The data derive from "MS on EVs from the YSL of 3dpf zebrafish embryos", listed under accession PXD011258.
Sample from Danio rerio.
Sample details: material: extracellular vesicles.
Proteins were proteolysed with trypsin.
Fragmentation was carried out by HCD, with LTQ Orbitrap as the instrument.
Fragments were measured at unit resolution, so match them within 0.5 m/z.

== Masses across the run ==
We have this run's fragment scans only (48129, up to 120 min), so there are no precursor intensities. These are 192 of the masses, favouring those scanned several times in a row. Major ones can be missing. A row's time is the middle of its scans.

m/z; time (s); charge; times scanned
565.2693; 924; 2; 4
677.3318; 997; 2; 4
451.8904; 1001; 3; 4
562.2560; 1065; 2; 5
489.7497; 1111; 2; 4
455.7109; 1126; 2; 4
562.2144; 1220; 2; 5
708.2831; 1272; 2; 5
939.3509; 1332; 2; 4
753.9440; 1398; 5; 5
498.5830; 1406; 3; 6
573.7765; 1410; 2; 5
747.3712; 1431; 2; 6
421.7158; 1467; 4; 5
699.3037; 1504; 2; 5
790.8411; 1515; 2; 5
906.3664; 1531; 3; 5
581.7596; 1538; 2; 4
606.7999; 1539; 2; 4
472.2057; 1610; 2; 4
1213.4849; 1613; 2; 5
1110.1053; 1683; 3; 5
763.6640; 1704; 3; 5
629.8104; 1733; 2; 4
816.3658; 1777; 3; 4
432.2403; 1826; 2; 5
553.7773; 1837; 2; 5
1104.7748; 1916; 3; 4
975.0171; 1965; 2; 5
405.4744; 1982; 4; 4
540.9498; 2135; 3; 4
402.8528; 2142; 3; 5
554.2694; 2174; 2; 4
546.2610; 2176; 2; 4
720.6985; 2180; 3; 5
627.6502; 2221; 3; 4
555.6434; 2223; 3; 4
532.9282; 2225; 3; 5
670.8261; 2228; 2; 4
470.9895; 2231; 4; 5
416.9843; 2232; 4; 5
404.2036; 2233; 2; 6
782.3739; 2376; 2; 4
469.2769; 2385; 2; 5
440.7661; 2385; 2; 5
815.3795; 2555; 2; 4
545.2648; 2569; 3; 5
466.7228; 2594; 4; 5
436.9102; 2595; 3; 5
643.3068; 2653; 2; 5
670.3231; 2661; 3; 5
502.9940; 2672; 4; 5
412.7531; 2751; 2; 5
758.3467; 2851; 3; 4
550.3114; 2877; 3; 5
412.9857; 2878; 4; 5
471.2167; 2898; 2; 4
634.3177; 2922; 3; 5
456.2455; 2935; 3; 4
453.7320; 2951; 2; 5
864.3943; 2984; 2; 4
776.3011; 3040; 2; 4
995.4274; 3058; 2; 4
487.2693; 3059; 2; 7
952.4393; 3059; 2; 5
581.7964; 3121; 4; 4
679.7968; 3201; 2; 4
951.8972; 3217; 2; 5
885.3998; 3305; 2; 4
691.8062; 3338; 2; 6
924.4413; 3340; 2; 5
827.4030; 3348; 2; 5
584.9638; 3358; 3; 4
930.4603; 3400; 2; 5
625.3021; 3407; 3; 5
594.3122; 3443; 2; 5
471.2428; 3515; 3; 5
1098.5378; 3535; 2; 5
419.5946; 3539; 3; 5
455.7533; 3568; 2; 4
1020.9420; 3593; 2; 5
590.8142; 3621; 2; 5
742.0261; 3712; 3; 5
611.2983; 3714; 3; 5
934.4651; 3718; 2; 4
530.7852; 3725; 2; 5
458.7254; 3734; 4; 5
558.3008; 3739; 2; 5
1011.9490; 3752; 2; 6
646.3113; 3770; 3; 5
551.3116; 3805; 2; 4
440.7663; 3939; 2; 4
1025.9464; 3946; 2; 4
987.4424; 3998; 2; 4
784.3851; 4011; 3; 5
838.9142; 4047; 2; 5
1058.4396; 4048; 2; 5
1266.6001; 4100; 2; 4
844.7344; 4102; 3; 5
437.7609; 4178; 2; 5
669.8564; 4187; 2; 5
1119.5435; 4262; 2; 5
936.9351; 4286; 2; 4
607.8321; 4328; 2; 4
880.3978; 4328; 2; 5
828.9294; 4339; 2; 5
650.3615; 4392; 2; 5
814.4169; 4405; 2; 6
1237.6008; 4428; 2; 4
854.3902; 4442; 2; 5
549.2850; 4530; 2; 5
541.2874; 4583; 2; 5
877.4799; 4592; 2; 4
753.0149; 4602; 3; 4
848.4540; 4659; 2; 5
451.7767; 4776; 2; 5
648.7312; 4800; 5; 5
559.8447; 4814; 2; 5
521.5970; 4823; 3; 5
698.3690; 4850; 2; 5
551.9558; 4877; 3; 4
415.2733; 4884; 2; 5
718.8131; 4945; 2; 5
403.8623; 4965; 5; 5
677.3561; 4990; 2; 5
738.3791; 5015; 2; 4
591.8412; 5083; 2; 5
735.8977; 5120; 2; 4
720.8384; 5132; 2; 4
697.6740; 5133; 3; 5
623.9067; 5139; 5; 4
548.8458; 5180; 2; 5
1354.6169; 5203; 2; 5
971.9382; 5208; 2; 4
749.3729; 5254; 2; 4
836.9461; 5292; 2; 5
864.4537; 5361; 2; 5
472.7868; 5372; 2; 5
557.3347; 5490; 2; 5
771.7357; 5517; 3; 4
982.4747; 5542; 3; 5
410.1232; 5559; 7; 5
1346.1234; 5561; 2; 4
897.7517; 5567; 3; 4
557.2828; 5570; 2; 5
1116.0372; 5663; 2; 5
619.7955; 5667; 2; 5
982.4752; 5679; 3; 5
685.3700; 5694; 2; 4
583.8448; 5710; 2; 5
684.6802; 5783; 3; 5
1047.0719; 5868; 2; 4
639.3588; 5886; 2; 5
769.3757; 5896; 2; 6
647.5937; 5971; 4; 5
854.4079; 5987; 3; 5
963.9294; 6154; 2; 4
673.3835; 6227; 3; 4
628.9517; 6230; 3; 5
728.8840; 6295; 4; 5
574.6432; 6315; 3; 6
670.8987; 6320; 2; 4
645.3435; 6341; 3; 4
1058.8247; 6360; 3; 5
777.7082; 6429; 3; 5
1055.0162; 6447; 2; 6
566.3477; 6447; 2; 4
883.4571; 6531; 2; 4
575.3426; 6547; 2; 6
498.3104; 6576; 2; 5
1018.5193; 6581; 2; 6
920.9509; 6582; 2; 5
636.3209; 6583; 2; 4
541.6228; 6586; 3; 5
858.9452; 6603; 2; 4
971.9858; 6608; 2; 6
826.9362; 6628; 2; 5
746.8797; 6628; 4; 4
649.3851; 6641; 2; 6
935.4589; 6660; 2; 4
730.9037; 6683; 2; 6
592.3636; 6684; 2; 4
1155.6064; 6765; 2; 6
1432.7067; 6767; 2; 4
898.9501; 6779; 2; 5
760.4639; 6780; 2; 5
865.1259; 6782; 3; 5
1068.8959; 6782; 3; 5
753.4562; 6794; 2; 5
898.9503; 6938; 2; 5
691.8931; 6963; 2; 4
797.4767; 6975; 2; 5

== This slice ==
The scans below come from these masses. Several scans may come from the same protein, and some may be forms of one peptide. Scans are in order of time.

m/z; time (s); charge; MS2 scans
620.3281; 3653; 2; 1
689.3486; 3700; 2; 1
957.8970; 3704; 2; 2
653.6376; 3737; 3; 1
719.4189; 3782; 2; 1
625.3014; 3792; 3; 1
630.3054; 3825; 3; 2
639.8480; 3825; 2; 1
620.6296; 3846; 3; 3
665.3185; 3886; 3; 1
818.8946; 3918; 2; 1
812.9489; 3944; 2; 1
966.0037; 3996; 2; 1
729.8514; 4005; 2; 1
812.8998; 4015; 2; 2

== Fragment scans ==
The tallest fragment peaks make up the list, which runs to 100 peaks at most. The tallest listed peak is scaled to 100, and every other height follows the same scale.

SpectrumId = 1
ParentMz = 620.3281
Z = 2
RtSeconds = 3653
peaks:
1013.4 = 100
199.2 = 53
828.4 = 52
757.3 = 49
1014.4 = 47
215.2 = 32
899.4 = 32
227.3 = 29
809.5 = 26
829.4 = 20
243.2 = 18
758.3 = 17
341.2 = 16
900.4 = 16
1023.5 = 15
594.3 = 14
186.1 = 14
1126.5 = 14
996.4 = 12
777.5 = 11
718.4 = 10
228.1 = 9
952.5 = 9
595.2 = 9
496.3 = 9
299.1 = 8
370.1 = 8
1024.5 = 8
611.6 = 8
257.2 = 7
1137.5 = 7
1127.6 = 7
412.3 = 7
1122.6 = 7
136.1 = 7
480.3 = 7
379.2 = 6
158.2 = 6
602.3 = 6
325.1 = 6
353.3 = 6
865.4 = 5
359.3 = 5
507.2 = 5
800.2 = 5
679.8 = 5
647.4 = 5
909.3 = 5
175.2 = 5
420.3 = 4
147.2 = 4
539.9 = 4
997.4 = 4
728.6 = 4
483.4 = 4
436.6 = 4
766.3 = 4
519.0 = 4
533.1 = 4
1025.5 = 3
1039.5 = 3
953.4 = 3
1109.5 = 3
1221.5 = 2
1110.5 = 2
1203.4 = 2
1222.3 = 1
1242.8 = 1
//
ID: ILNAAYNTGFR
Probability correct: 0.99
Alternative assignments: none found
Source protein: a variant or close relative of Vitellogenin 1 (vtg1, Q1LWN2)
Ion assignments: y9 1013.4, a2 199.2, y7 828.4, y6 757.3, y9 isotope 1014.4, y8 899.4, b2 227.3, y7 isotope 829.4, y6 isotope 758.3, b3 341.2, y5 594.3, y10 1126.5, y9-NH3 996.4, y10 isotope 1127.6, b4 412.3, immonium Y 136.1, y4 480.3, y3 379.2, y1-NH3 158.2, y9++ 507.2, y1 175.2, y9-NH3 isotope 997.4, b5 483.4, y10-NH3 1109.5, y10-NH3 isotope 1110.5

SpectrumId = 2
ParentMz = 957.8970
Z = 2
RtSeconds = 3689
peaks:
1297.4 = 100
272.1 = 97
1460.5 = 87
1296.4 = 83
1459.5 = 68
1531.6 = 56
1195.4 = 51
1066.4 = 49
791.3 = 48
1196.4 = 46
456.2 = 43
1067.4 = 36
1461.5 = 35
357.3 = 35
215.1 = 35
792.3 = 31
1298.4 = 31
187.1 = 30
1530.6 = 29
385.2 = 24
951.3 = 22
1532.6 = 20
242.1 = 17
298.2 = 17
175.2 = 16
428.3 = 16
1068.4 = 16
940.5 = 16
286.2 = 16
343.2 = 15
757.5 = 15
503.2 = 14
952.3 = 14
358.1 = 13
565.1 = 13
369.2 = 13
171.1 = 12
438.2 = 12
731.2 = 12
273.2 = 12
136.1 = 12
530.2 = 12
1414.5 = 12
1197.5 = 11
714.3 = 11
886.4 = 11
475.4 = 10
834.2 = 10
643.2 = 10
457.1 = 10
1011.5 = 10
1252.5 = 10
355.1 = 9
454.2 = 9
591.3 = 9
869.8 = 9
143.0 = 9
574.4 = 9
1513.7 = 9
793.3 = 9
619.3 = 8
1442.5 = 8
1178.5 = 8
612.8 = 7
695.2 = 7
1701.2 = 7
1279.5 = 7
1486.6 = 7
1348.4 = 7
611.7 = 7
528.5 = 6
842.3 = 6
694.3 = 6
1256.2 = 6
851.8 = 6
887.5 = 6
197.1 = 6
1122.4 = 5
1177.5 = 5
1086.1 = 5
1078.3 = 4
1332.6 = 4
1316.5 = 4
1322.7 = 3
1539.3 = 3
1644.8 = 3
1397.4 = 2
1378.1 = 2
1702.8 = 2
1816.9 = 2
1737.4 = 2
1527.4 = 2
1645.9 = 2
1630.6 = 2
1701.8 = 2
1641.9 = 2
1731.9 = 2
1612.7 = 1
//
ID: DVGLAYTES(+27.99)C(+57.02)PEC(+57.02)TER
Probability correct: 0.90
Alternative assignments: none found
Source protein: a variant or close relative of Vitellogenin 1 (vtg1, Q1LWN2)
Ion assignments: b3 272.1, y10 1296.4, y11 1459.5, y9 1195.4, y8 1066.4, y6 791.3, y9 isotope 1196.4, b5 456.2, y8 isotope 1067.4, a4 357.3, b2 215.1, y6 isotope 792.3, a2 187.1, y12 1530.6, b4 385.2, y7 951.3, y1 175.2, a5 428.3, y7 isotope 952.3, y4 565.1, b5-H2O 438.2, immonium Y 136.1, b5 isotope 457.1, a6 591.3, b6 619.3, y11-NH3 1442.5, y9-NH3 1178.5, y10-NH3 1279.5, y5 694.3, b2-H2O 197.1, y9-H2O 1177.5, b12-H2O 1332.6

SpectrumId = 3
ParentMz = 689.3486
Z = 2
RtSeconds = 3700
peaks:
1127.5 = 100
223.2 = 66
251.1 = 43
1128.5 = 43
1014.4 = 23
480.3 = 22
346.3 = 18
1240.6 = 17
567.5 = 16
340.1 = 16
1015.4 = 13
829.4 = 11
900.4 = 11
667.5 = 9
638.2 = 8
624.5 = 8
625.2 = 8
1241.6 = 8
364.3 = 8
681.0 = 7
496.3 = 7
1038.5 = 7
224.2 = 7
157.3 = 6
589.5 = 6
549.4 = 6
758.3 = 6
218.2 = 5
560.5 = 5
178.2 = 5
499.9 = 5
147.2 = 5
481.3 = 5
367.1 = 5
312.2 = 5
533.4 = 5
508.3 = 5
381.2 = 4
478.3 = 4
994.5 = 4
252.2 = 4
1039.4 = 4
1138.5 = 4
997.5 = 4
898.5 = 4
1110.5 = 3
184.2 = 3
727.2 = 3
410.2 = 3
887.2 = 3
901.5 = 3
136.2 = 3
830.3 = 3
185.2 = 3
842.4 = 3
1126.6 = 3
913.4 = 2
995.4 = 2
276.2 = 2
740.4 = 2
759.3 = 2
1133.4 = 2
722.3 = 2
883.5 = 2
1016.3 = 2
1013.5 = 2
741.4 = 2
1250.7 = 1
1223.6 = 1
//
ID: HILNAAYN(+0.98)TGFR
Probability correct: 0.95
Alternative assignments: none found
Source protein: a variant or close relative of Vitellogenin 1 (vtg1, Q1LWN2)
Ion assignments: y10 1127.5, a2 223.2, b2 251.1, y10 isotope 1128.5, y9 1014.4, y4 480.3, b3-H2O 346.3, y11 1240.6, y9 isotope 1015.4, y7 829.4, y8 900.4, y11 isotope 1241.6, b3 364.3, b10-H2O 1038.5, b5 549.4, y6 758.3, y4 isotope 481.3, b4 478.3, y9-NH3 997.5, b8 898.5, y10-NH3 1110.5, y8 isotope 901.5, immonium Y 136.2, y7 isotope 830.3, y6-H2O 740.4, y6 isotope 759.3, y11-NH3 1223.6

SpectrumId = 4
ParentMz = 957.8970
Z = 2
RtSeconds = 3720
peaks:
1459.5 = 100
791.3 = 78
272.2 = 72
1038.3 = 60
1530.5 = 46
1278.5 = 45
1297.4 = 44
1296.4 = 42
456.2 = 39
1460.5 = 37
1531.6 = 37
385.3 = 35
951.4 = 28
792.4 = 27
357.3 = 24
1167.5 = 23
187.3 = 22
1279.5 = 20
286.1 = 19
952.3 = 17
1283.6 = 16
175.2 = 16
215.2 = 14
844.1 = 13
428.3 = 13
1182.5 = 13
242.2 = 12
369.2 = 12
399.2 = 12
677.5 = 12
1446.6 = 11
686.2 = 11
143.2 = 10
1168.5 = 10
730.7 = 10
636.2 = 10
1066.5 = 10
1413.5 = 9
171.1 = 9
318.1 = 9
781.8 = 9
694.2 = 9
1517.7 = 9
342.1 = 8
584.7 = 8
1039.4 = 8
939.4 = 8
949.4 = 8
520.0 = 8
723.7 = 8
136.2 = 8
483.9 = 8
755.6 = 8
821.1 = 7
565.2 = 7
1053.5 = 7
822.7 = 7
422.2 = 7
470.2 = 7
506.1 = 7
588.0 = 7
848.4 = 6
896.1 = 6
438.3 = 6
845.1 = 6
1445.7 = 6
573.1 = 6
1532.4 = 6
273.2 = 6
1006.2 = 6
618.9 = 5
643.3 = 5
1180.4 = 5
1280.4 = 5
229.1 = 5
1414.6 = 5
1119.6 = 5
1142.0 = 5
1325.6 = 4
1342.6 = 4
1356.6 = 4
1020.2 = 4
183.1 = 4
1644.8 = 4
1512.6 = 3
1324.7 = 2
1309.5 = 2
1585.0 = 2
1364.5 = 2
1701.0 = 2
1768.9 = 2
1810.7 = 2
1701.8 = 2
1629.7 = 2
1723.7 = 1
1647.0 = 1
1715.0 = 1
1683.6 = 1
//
The same precursor as scan 2. A modification may sit on another residue here, which would move the fragments between the two sites. Shared peaks include that scan's y1, y4, y5, y6, y7, y10, y11 and y12.
ID: DVGLAYT(+27.99)ESC(+57.02)PEC(+57.02)TER
Probability correct: 0.90
Alternative assignments: none found
Source protein: a variant or close relative of Vitellogenin 1 (vtg1, Q1LWN2)
Ion assignments: y11 1459.5, y6 791.3, b3 272.2, y8 1038.3, y12 1530.5, y10 1296.4, b5 456.2, y11 isotope 1460.5, y12 isotope 1531.6, b4 385.3, y7 951.4, y6 isotope 792.4, a4 357.3, y9 1167.5, a2 187.3, y2-H2O 286.1, y7 isotope 952.3, y1 175.2, b2 215.2, a5 428.3, y9 isotope 1168.5, y5 694.2, y9++ 584.7, y8 isotope 1039.4, immonium Y 136.2, y4 565.2, b5-H2O 438.3, y12-H2O 1512.6, y14-NH3 1683.6

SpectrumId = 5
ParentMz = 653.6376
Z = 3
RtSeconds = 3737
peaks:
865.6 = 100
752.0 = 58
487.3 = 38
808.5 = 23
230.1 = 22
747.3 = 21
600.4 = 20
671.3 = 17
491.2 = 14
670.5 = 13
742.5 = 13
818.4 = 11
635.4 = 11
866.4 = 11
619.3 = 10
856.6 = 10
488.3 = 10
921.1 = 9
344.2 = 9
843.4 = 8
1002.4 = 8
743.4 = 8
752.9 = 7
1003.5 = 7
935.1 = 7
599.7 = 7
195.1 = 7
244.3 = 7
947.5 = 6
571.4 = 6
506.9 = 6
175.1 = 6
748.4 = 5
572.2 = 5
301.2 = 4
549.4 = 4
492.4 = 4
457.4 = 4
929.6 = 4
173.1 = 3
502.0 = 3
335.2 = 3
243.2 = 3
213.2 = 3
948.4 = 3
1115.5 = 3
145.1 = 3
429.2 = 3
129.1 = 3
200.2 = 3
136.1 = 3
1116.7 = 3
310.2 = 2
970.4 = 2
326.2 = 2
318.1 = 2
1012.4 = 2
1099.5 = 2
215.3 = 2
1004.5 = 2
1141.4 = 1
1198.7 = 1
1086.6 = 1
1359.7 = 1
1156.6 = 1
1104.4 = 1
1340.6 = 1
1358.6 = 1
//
ID: TQNIYELQEAGAQGVC(+57.02)R with a sodium ion in place of a proton (+21.982 Da); the site is not settled
Probability correct: 0.90
Alternative assignments: none found
Source protein: a variant or close relative of Vitellogenin 1 (vtg1, Q1LWN2)
Ion assignments: y15++ 865.6, y13++ 752.0, y14++ 808.5, b2 230.1, y7 747.3, y4 491.2, y12++ 670.5, y8 818.4, b11++ 635.4, y5 619.3, y15-H2O++ 856.6, b3 344.2, y9 947.5, b9++ 571.4, b8++ 506.9, y1 175.1, y7 isotope 748.4, y4 isotope 492.4, b4 457.4, y16++ 929.6, y2 335.2, y9 isotope 948.4, immonium Y 136.1, y5++ 310.2, b3-H2O 326.2, y2-NH3 318.1, b8 1012.4, b9 1141.4, b12 1340.6

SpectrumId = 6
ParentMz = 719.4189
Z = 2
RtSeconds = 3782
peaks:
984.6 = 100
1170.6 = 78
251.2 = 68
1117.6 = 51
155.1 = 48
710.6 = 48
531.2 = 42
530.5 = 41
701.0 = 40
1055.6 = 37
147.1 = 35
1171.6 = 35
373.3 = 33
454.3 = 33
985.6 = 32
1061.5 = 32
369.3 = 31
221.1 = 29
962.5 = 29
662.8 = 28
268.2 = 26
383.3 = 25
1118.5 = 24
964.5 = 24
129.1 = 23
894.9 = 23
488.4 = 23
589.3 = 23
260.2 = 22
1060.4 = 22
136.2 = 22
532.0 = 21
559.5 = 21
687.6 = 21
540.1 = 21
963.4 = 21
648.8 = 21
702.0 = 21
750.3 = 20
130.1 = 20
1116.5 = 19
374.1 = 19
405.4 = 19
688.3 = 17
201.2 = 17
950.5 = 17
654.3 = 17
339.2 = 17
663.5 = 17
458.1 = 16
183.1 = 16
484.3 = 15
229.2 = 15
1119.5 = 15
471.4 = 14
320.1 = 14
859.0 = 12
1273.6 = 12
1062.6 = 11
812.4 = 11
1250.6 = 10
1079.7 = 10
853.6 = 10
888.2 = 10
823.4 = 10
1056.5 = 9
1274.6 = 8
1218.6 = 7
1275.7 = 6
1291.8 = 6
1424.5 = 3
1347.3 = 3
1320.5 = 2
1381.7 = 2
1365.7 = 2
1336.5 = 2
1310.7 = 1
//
ID: (+26.02)-IKDAPAQTVEVLK
Probability correct: 0.80
Alternative assignments: other, probability 0.20
Source protein: a variant or close relative of Vitellogenin 1 (vtg1, Q1LWN2), if the peptide is right
Ion assignments: y9 984.6, y11 1170.6, b2-NH3 251.2, prec-H2O++ 710.6, y10 1055.6, y1 147.1, y11 isotope 1171.6, b4 454.3, y9 isotope 985.6, b10-H2O 1061.5, b2 268.2, b3 383.3, y1-H2O 129.1, y4 488.4, y2 260.2, b7 750.3, y6 688.3, b9 950.5, y4-NH3 471.4, b10 1079.7, a8 823.4, y10 isotope 1056.5, b12 1291.8

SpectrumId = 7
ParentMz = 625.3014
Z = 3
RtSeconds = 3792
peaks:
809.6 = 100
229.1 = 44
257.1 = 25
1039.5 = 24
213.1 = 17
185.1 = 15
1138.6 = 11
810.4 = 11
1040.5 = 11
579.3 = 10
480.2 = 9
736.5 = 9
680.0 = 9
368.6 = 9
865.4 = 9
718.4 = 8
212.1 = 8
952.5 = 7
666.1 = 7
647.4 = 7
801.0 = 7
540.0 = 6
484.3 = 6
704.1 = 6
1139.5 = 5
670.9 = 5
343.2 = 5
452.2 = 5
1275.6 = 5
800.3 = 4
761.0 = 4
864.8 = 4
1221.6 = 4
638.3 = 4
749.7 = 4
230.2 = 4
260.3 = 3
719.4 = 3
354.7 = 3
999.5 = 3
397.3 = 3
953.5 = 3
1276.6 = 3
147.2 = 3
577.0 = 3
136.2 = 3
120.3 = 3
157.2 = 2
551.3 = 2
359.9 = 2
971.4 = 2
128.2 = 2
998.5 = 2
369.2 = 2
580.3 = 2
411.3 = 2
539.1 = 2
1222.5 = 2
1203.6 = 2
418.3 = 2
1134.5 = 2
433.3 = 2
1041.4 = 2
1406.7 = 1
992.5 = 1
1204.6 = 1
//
ID: (+26.02)-TEPNMHVSSFAYSHIK
Probability correct: 0.85
Alternative assignments: other, probability 0.15
Source protein: a variant or close relative of Vitellogenin 1 (vtg1, Q1LWN2)
Ion assignments: y14++ 809.6, a2 229.1, b2 257.1, y9 1039.5, y10 1138.6, y9 isotope 1040.5, b6++ 368.6, y7 865.4, y6 718.4, y8 952.5, y5 647.4, y4 484.3, y12++ 704.1, y10 isotope 1139.5, y11 1275.6, y13++ 761.0, y11++ 638.3, y2 260.3, y3 397.3, y8 isotope 953.5, y11 isotope 1276.6, y1 147.2, immonium Y 136.2, b1 128.2, y12 1406.7

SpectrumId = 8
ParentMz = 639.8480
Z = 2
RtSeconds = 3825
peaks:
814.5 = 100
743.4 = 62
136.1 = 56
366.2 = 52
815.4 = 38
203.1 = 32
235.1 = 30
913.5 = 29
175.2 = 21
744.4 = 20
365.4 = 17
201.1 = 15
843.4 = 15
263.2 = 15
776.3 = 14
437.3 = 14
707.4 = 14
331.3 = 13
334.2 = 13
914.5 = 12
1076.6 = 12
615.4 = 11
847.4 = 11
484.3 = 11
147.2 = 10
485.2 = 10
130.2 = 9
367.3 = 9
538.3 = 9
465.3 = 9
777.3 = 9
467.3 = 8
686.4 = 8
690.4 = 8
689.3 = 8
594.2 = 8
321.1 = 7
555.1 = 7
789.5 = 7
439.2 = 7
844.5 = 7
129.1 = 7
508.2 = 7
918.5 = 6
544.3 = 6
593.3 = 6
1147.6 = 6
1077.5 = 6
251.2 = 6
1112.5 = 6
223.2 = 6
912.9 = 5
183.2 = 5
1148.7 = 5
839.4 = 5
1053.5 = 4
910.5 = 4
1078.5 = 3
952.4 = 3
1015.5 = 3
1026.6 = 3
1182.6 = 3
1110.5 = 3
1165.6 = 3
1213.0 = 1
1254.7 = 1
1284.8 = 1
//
ID: MAYVAGAANVAIK
Probability correct: 0.99
Alternative assignments: none found
Source protein: a variant or close relative of Vitellogenin 1 (vtg1, Q1LWN2)
Ion assignments: y9 814.5, y8 743.4, immonium Y 136.1, b3 366.2, y9 isotope 815.4, b2 203.1, y10 913.5, a2 175.2, y8 isotope 744.4, a4 437.3, a8 707.4, y3 331.3, y10 isotope 914.5, y11 1076.6, y6 615.4, y1 147.2, y1-NH3 130.2, b3 isotope 367.3, b4 465.3, y7 686.4, y1-H2O 129.1, a5 508.2, y5 544.3, b6 593.3, y12 1147.6, y11 isotope 1077.5, y12 isotope 1148.7

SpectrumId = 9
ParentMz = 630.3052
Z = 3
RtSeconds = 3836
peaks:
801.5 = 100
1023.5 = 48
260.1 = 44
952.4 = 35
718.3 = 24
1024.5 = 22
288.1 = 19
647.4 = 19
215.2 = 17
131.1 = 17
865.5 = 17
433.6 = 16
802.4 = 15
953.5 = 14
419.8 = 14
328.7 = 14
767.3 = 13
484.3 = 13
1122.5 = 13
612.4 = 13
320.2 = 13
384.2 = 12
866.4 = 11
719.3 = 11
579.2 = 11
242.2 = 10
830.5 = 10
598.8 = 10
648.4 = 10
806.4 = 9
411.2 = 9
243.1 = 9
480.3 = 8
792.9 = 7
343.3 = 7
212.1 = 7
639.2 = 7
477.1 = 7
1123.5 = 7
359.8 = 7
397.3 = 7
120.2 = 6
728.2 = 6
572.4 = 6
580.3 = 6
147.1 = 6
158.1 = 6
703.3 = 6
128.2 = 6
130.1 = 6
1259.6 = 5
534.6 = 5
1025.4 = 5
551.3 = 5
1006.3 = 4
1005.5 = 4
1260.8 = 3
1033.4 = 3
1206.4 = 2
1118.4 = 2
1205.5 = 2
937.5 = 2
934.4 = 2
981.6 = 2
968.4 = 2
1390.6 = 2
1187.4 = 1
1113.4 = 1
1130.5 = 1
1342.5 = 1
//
ID: (+57.02)-TEPNMHVASFAYSHIK
Probability correct: 0.55
Alternative assignments: TE(+57.02)PNMHVASFAYSHIK, probability 0.20; other, probability 0.25
Too few site-determining ions to place the modification firmly.
Source protein: a variant or close relative of Vitellogenin 1 (vtg1, Q1LWN2), if the peptide is right
Ion assignments (top candidate): y14++ 801.5, y9 1023.5, y2 or a2 260.1, y8 952.4, y6 718.3, b2 288.1, y5 647.4, a1 131.1, y7 865.5, b7++ 433.6, y8 isotope 953.5, b6 767.3, y4 484.3, y10 1122.5, b6++ 384.2, y6 isotope 719.3, y2-H2O 242.2, y5 isotope 648.4, b14-H2O++ 806.4, y10 isotope 1123.5, y6++ 359.8, y3 397.3, immonium F 120.2, y1 147.1, b12++ 703.3, y1-NH3 130.1, y11 1259.6, y14+++ 534.6, y9-H2O 1005.5, y11 isotope 1260.8, b8 937.5, y8-H2O 934.4, y12 1390.6

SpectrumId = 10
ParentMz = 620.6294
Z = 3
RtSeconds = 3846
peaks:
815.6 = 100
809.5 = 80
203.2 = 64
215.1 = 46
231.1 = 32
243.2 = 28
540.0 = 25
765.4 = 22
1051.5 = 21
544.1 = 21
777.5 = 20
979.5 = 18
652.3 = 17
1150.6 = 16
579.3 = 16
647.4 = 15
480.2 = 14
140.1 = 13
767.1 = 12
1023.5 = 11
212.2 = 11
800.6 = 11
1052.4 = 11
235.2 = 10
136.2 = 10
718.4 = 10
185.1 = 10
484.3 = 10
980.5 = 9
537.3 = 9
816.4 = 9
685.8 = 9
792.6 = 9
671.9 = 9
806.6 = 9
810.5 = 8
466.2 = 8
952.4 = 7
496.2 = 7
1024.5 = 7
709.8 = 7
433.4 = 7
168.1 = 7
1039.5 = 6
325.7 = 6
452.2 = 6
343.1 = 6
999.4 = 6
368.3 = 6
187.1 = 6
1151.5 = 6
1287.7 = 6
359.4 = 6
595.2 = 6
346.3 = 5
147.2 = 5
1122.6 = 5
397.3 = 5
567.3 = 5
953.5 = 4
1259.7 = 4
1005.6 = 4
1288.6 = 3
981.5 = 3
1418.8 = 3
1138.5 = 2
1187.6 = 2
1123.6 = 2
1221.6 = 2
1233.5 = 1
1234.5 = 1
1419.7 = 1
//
ID: TEPNMHVAS(+27.99)FAYSHIK
Probability correct: 0.85
Alternative assignments: other, probability 0.15
Source protein: a variant or close relative of Vitellogenin 1 (vtg1, Q1LWN2)
Ion assignments: y14++ 815.6, b7 809.5, a2 203.2, b2 231.1, y9 1051.5, y14+++ 544.1, y10 1150.6, y5 647.4, y13++ 767.1, y9 isotope 1052.4, immonium Y 136.2, y6 718.4, y4 484.3, y14-H2O++ 806.6, b7 isotope 810.5, y4-H2O 466.2, y12++ 709.8, y7++ 433.4, y10 isotope 1151.5, y11 1287.7, y1 147.2, y3 397.3, y11 isotope 1288.6, y12 1418.8, y12 isotope 1419.7

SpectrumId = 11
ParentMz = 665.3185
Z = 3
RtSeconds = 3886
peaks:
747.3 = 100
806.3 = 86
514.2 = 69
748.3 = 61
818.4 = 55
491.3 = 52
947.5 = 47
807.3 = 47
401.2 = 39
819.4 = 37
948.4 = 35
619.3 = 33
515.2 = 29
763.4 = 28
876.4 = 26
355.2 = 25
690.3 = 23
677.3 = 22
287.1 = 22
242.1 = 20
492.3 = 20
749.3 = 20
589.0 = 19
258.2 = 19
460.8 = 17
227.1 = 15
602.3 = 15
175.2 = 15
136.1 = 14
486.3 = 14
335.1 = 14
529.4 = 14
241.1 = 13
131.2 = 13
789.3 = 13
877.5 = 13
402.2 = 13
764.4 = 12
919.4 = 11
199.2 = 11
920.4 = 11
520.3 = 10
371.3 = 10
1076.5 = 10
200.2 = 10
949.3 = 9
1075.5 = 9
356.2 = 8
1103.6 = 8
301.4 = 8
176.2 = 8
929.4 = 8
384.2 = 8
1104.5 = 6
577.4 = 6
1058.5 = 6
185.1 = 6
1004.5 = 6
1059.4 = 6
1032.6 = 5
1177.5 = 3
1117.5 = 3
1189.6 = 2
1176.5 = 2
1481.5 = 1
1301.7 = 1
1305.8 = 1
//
Compared with scan 5, this peptide measures about 35.04 Da heavier. Shared peaks include that scan's y1, y2, y4, y5, y7, y8 and y9. Shifted by that mass, divided by the ion's charge: scan 5's b9 to 1176.5, b9++ to 589.0.
ID: (+57.02)-TQNIYELQEAGAQGVC(+57.02)R
Probability correct: 0.70
Alternative assignments: other, probability 0.30
Source protein: a variant or close relative of Vitellogenin 1 (vtg1, Q1LWN2), if the peptide is right
Ion assignments: y7 747.3, b6 806.3, b4 514.2, y7 isotope 748.3, y8 818.4, y4 491.3, y9 947.5, b6 isotope 807.3, b3 401.2, y8 isotope 819.4, y9 isotope 948.4, y5 619.3, b4 isotope 515.2, y6 690.3, b5 677.3, b2 287.1, y4 isotope 492.3, b9++ 589.0, y5-NH3 602.3, y1 175.2, immonium Y 136.1, y2 335.1, y10-H2O++ 529.4, b6-NH3 789.3, b3 isotope 402.2, b7 919.4, y10 1075.5, y9-H2O 929.4, b3-NH3 384.2, y10-NH3 1058.5, b9 1176.5

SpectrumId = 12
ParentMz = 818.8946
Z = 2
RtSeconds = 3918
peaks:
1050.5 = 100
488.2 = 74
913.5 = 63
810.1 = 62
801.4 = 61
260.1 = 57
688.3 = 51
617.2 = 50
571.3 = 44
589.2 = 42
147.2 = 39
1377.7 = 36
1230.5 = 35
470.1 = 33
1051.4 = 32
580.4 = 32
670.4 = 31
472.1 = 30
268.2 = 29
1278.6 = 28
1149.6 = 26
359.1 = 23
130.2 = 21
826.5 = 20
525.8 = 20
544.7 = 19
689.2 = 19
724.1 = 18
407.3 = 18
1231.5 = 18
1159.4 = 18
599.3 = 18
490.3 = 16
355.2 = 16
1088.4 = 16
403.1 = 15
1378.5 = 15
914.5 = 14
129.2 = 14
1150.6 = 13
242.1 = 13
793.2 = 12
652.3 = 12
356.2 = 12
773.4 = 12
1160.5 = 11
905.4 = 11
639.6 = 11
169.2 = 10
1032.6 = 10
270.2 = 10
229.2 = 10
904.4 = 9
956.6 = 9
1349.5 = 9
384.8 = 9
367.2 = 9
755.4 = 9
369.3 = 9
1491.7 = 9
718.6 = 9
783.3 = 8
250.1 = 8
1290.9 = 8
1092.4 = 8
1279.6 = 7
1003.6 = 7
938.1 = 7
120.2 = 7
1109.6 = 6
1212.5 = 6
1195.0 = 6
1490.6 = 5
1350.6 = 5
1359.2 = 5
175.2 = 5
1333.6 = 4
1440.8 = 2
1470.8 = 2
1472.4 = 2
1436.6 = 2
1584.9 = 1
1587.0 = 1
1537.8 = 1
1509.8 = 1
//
ID: (+42.01)-GC(+57.02)VEVHSYNAAFIK
Probability correct: 0.85
Alternative assignments: other, probability 0.15
Source protein: a variant or close relative of Vitellogenin 1 (vtg1, Q1LWN2)
Ion assignments: y9 1050.5, b4 488.2, y8 913.5, prec-H2O++ 810.1, b2 260.1, y1 147.2, y12 1377.7, b11 1230.5, b4-H2O 470.1, y9 isotope 1051.4, b10++ 580.4, y11 1278.6, y10 1149.6, b3 359.1, y7 826.5, y9++ 525.8, y3 407.3, b11 isotope 1231.5, b10 1159.4, b9 1088.4, y12 isotope 1378.5, y8 isotope 914.5, y10 isotope 1150.6, b2-H2O or y2-H2O 242.1, b10 isotope 1160.5, y9-H2O 1032.6, y11 isotope 1279.6, immonium F 120.2, b11-H2O 1212.5, b13 1490.6, y13 1537.8

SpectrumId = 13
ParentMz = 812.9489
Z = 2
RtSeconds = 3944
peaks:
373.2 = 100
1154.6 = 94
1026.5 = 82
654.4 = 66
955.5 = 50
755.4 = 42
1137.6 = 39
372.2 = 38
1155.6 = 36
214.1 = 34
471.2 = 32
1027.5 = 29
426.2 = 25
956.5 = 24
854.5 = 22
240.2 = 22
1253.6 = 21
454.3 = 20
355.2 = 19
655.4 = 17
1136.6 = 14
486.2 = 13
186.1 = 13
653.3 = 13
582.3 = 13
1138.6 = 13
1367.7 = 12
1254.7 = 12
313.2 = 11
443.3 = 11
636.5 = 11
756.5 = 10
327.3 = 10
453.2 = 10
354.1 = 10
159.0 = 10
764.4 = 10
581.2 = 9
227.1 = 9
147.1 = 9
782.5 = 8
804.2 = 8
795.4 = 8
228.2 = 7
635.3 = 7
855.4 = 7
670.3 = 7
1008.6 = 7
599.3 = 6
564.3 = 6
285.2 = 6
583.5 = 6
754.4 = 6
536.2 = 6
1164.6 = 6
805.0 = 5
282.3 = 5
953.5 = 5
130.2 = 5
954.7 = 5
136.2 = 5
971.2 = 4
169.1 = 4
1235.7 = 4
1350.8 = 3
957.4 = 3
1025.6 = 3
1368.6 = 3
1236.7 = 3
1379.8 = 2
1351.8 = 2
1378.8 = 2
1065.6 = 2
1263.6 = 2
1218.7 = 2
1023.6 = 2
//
ID: ASVNVQATVTPALPEK
Probability correct: 0.99
Alternative assignments: none found
Source protein: a variant or close relative of Vitellogenin 1 (vtg1, Q1LWN2)
Ion assignments: y3 373.2, y11 1154.6, y10 1026.5, y6 654.4, y9 955.5, y7 755.4, y11-NH3 1137.6, b4 372.2, y11 isotope 1155.6, b5 471.2, y10 isotope 1027.5, y9 isotope 956.5, y8 854.5, b3-H2O 240.2, y12 1253.6, b5-NH3 454.3, y3-H2O or b4-NH3 355.2, y6 isotope 655.4, y11-H2O 1136.6, y4 486.2, b7-NH3 653.3, b6-NH3 582.3, y11-NH3 isotope 1138.6, y13 1367.7, y12 isotope 1254.7, a5 443.3, y7 isotope 756.5, b5-H2O 453.2, b4-H2O 354.1, b2 159.0, b6-H2O 581.2, y1 147.1, y8 isotope 855.4, b7 670.3, y10-H2O 1008.6, b6 599.3, b8-NH3 754.4, b10-H2O 953.5, y1-NH3 130.2, y13-NH3 1350.8, y13 isotope 1368.6, y13-NH3 isotope 1351.8

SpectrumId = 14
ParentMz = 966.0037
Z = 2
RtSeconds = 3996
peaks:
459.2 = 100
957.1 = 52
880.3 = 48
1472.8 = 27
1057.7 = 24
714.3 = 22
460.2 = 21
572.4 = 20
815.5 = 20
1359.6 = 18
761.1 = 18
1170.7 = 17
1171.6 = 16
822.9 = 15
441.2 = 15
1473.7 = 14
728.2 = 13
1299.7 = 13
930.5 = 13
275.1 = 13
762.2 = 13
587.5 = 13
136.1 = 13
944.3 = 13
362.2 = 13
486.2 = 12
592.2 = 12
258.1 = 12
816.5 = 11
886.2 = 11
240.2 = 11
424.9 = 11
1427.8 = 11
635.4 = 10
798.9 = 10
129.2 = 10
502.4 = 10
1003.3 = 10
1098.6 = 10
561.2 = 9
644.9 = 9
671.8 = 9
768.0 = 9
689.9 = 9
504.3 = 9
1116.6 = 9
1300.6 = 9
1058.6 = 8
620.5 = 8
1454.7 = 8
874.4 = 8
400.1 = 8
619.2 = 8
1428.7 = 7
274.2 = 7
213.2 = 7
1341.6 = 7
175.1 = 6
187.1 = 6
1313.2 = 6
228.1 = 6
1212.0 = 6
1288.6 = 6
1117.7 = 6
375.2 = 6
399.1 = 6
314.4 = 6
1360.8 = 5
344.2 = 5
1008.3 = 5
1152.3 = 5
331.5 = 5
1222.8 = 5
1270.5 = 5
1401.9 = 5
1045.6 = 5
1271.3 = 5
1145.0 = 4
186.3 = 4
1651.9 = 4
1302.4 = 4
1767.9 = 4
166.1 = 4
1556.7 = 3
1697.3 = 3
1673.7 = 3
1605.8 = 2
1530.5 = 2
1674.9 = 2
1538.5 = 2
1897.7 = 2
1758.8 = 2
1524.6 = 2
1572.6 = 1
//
ID: ATN(+0.98)SEKEIELTAALPSQK
Probability correct: 0.95
Alternative assignments: none found
Source protein: a variant or close relative of Vitellogenin 1 (vtg1, Q1LWN2)
Ion assignments: y4 459.2, prec-H2O++ 957.1, y16++ 880.3, b14 1472.8, y10 1057.7, y13++ or y7 714.3, y4 isotope 460.2, y5 572.4, y8 815.5, b13 1359.6, y11 1170.7, y11 isotope 1171.6, y15++ 822.9, y4-H2O 441.2, b14 isotope 1473.7, y12 1299.7, y17++ 930.5, y2 275.1, y3 362.2, b5-H2O 486.2, y2-NH3 258.1, y8 isotope 816.5, y13 1427.8, y1-H2O 129.2, b9++ 502.4, b10-H2O 1098.6, b12++ 644.9, b5 504.3, b10 1116.6, y12 isotope 1300.6, y10 isotope 1058.6, b14-H2O 1454.7, b8 874.4, y13 isotope 1428.7, b13-H2O 1341.6, b12 1288.6, b10 isotope 1117.7, b4 375.2, b13 isotope 1360.8, y3-H2O 344.2, b12-H2O 1270.5, b12-H2O isotope 1271.3, b17-NH3 1767.9, y14 1556.7, y16 1758.8

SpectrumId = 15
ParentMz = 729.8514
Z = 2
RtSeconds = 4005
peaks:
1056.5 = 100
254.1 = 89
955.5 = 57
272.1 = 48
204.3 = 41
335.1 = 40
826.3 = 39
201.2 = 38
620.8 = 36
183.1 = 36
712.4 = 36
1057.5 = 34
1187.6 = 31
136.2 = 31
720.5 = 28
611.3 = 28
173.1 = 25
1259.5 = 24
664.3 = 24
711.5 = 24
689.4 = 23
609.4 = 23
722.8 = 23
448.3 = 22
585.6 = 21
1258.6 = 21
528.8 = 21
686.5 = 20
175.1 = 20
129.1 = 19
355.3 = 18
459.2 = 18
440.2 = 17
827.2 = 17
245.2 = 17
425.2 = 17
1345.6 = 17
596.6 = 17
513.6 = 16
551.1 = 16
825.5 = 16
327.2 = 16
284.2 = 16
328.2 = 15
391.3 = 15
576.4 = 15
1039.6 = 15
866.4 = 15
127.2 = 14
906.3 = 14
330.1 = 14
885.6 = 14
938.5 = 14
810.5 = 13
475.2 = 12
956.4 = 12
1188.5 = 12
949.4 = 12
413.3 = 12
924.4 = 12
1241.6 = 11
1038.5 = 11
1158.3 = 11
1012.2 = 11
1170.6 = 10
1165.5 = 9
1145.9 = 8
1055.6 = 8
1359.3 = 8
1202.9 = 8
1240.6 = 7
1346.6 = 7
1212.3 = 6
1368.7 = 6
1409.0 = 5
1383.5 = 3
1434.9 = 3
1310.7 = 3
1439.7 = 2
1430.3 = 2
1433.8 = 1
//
ID: LSAMTENTYLM(+57.02)K
Probability correct: 0.60
Alternative assignments: LSAMTENTYLMK(+57.02), probability 0.10; other, probability 0.30
Too few site-determining ions to place the modification firmly.
Source protein: a variant or close relative of Vitellogenin 1 (vtg1, Q1LWN2), if the peptide is right
Ion assignments (top candidate): y8 1056.5, b3-H2O 254.1, y7 955.5, b3 272.1, y2 335.1, y6 826.3, b2 201.2, y10-H2O++ 620.8, b2-H2O 183.1, y5 712.4, y8 isotope 1057.5, y9 1187.6, immonium Y 136.2, y4 611.3, a2 173.1, y3 448.3, y10 1258.6, y8++ 528.8, y1-H2O 129.1, y6 isotope 827.2, y11 1345.6, y7-NH3 938.5, y7 isotope 956.4, y9 isotope 1188.5, y10-NH3 1241.6, y8-H2O 1038.5, y9-NH3 1170.6, y10-H2O 1240.6, y11 isotope 1346.6

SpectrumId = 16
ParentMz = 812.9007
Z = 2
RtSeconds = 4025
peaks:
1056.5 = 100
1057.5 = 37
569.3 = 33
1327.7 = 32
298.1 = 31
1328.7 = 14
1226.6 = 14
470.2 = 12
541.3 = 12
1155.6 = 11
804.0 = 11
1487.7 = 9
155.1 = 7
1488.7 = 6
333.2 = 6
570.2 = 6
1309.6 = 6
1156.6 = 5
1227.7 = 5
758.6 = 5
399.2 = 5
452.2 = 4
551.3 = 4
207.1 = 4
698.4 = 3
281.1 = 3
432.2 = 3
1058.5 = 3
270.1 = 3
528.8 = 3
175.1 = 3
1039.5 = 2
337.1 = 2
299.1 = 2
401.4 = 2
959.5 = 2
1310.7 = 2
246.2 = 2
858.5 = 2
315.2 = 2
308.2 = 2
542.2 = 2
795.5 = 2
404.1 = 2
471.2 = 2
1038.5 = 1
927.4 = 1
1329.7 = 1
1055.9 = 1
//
ID: HC(+57.02)TAVPTC(+57.02)PAELLR
Probability correct: 0.99
Alternative assignments: none found
Source protein: a variant or close relative of Vitellogenin 1 (vtg1, Q1LWN2)
Ion assignments: y9 1056.5, y9 isotope 1057.5, b5 569.3, y12 1327.7, b2 298.1, y12 isotope 1328.7, y11 1226.6, b4 470.2, a5 541.3, y10 1155.6, prec-H2O++ 804.0, y13 1487.7, y13 isotope 1488.7, b5 isotope 570.2, y10 isotope 1156.6, y11 isotope 1227.7, b3 399.2, b4-H2O 452.2, b5-H2O 551.3, y6 698.4, b2-NH3 281.1, a2 270.1, y9++ 528.8, y1 175.1, y9-NH3 1039.5, y3 401.4, y8 959.5, y7 858.5, b4 isotope 471.2, y9-H2O 1038.5, b8 927.4

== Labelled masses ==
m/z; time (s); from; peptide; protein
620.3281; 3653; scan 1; ILNAAYNTGFR; a variant or close relative of vtg1
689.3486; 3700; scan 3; HILNAAYN(+0.98)TGFR; a variant or close relative of vtg1
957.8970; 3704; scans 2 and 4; DVGLAYTES(+27.99)C(+57.02)PEC(+57.02)TER; a variant or close relative of vtg1
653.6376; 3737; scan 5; TQNIYELQEAGAQGVC(+57.02)R with a sodium ion in place of a proton (+21.982 Da) (unlocalised); a variant or close relative of vtg1
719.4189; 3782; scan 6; (+26.02)-IKDAPAQTVEVLK (uncertain); a variant or close relative of vtg1, if the peptide is right
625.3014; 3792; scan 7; (+26.02)-TEPNMHVSSFAYSHIK; a variant or close relative of vtg1
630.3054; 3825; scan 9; (+57.02)-TEPNMHVASFAYSHIK (uncertain); a variant or close relative of vtg1, if the peptide is right
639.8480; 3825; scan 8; MAYVAGAANVAIK; a variant or close relative of vtg1
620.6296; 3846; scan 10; TEPNMHVAS(+27.99)FAYSHIK; a variant or close relative of vtg1
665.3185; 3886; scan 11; (+57.02)-TQNIYELQEAGAQGVC(+57.02)R (uncertain); a variant or close relative of vtg1, if the peptide is right
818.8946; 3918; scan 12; (+42.01)-GC(+57.02)VEVHSYNAAFIK; a variant or close relative of vtg1
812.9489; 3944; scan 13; ASVNVQATVTPALPEK; a variant or close relative of vtg1
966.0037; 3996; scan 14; ATN(+0.98)SEKEIELTAALPSQK; a variant or close relative of vtg1
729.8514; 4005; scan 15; LSAMTENTYLM(+57.02)K (uncertain); a variant or close relative of vtg1, if the peptide is right
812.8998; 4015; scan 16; HC(+57.02)TAVPTC(+57.02)PAELLR; a variant or close relative of vtg1

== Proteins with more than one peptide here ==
- Scans 1, 2, 3, 4, 5, 7, 8, 10, 12, 13, 14 and 16: 11 peptides of Vitellogenin 1 (vtg1, Q1LWN2) or of its close relatives. Scans 6, 9, 11 and 15 may belong here too.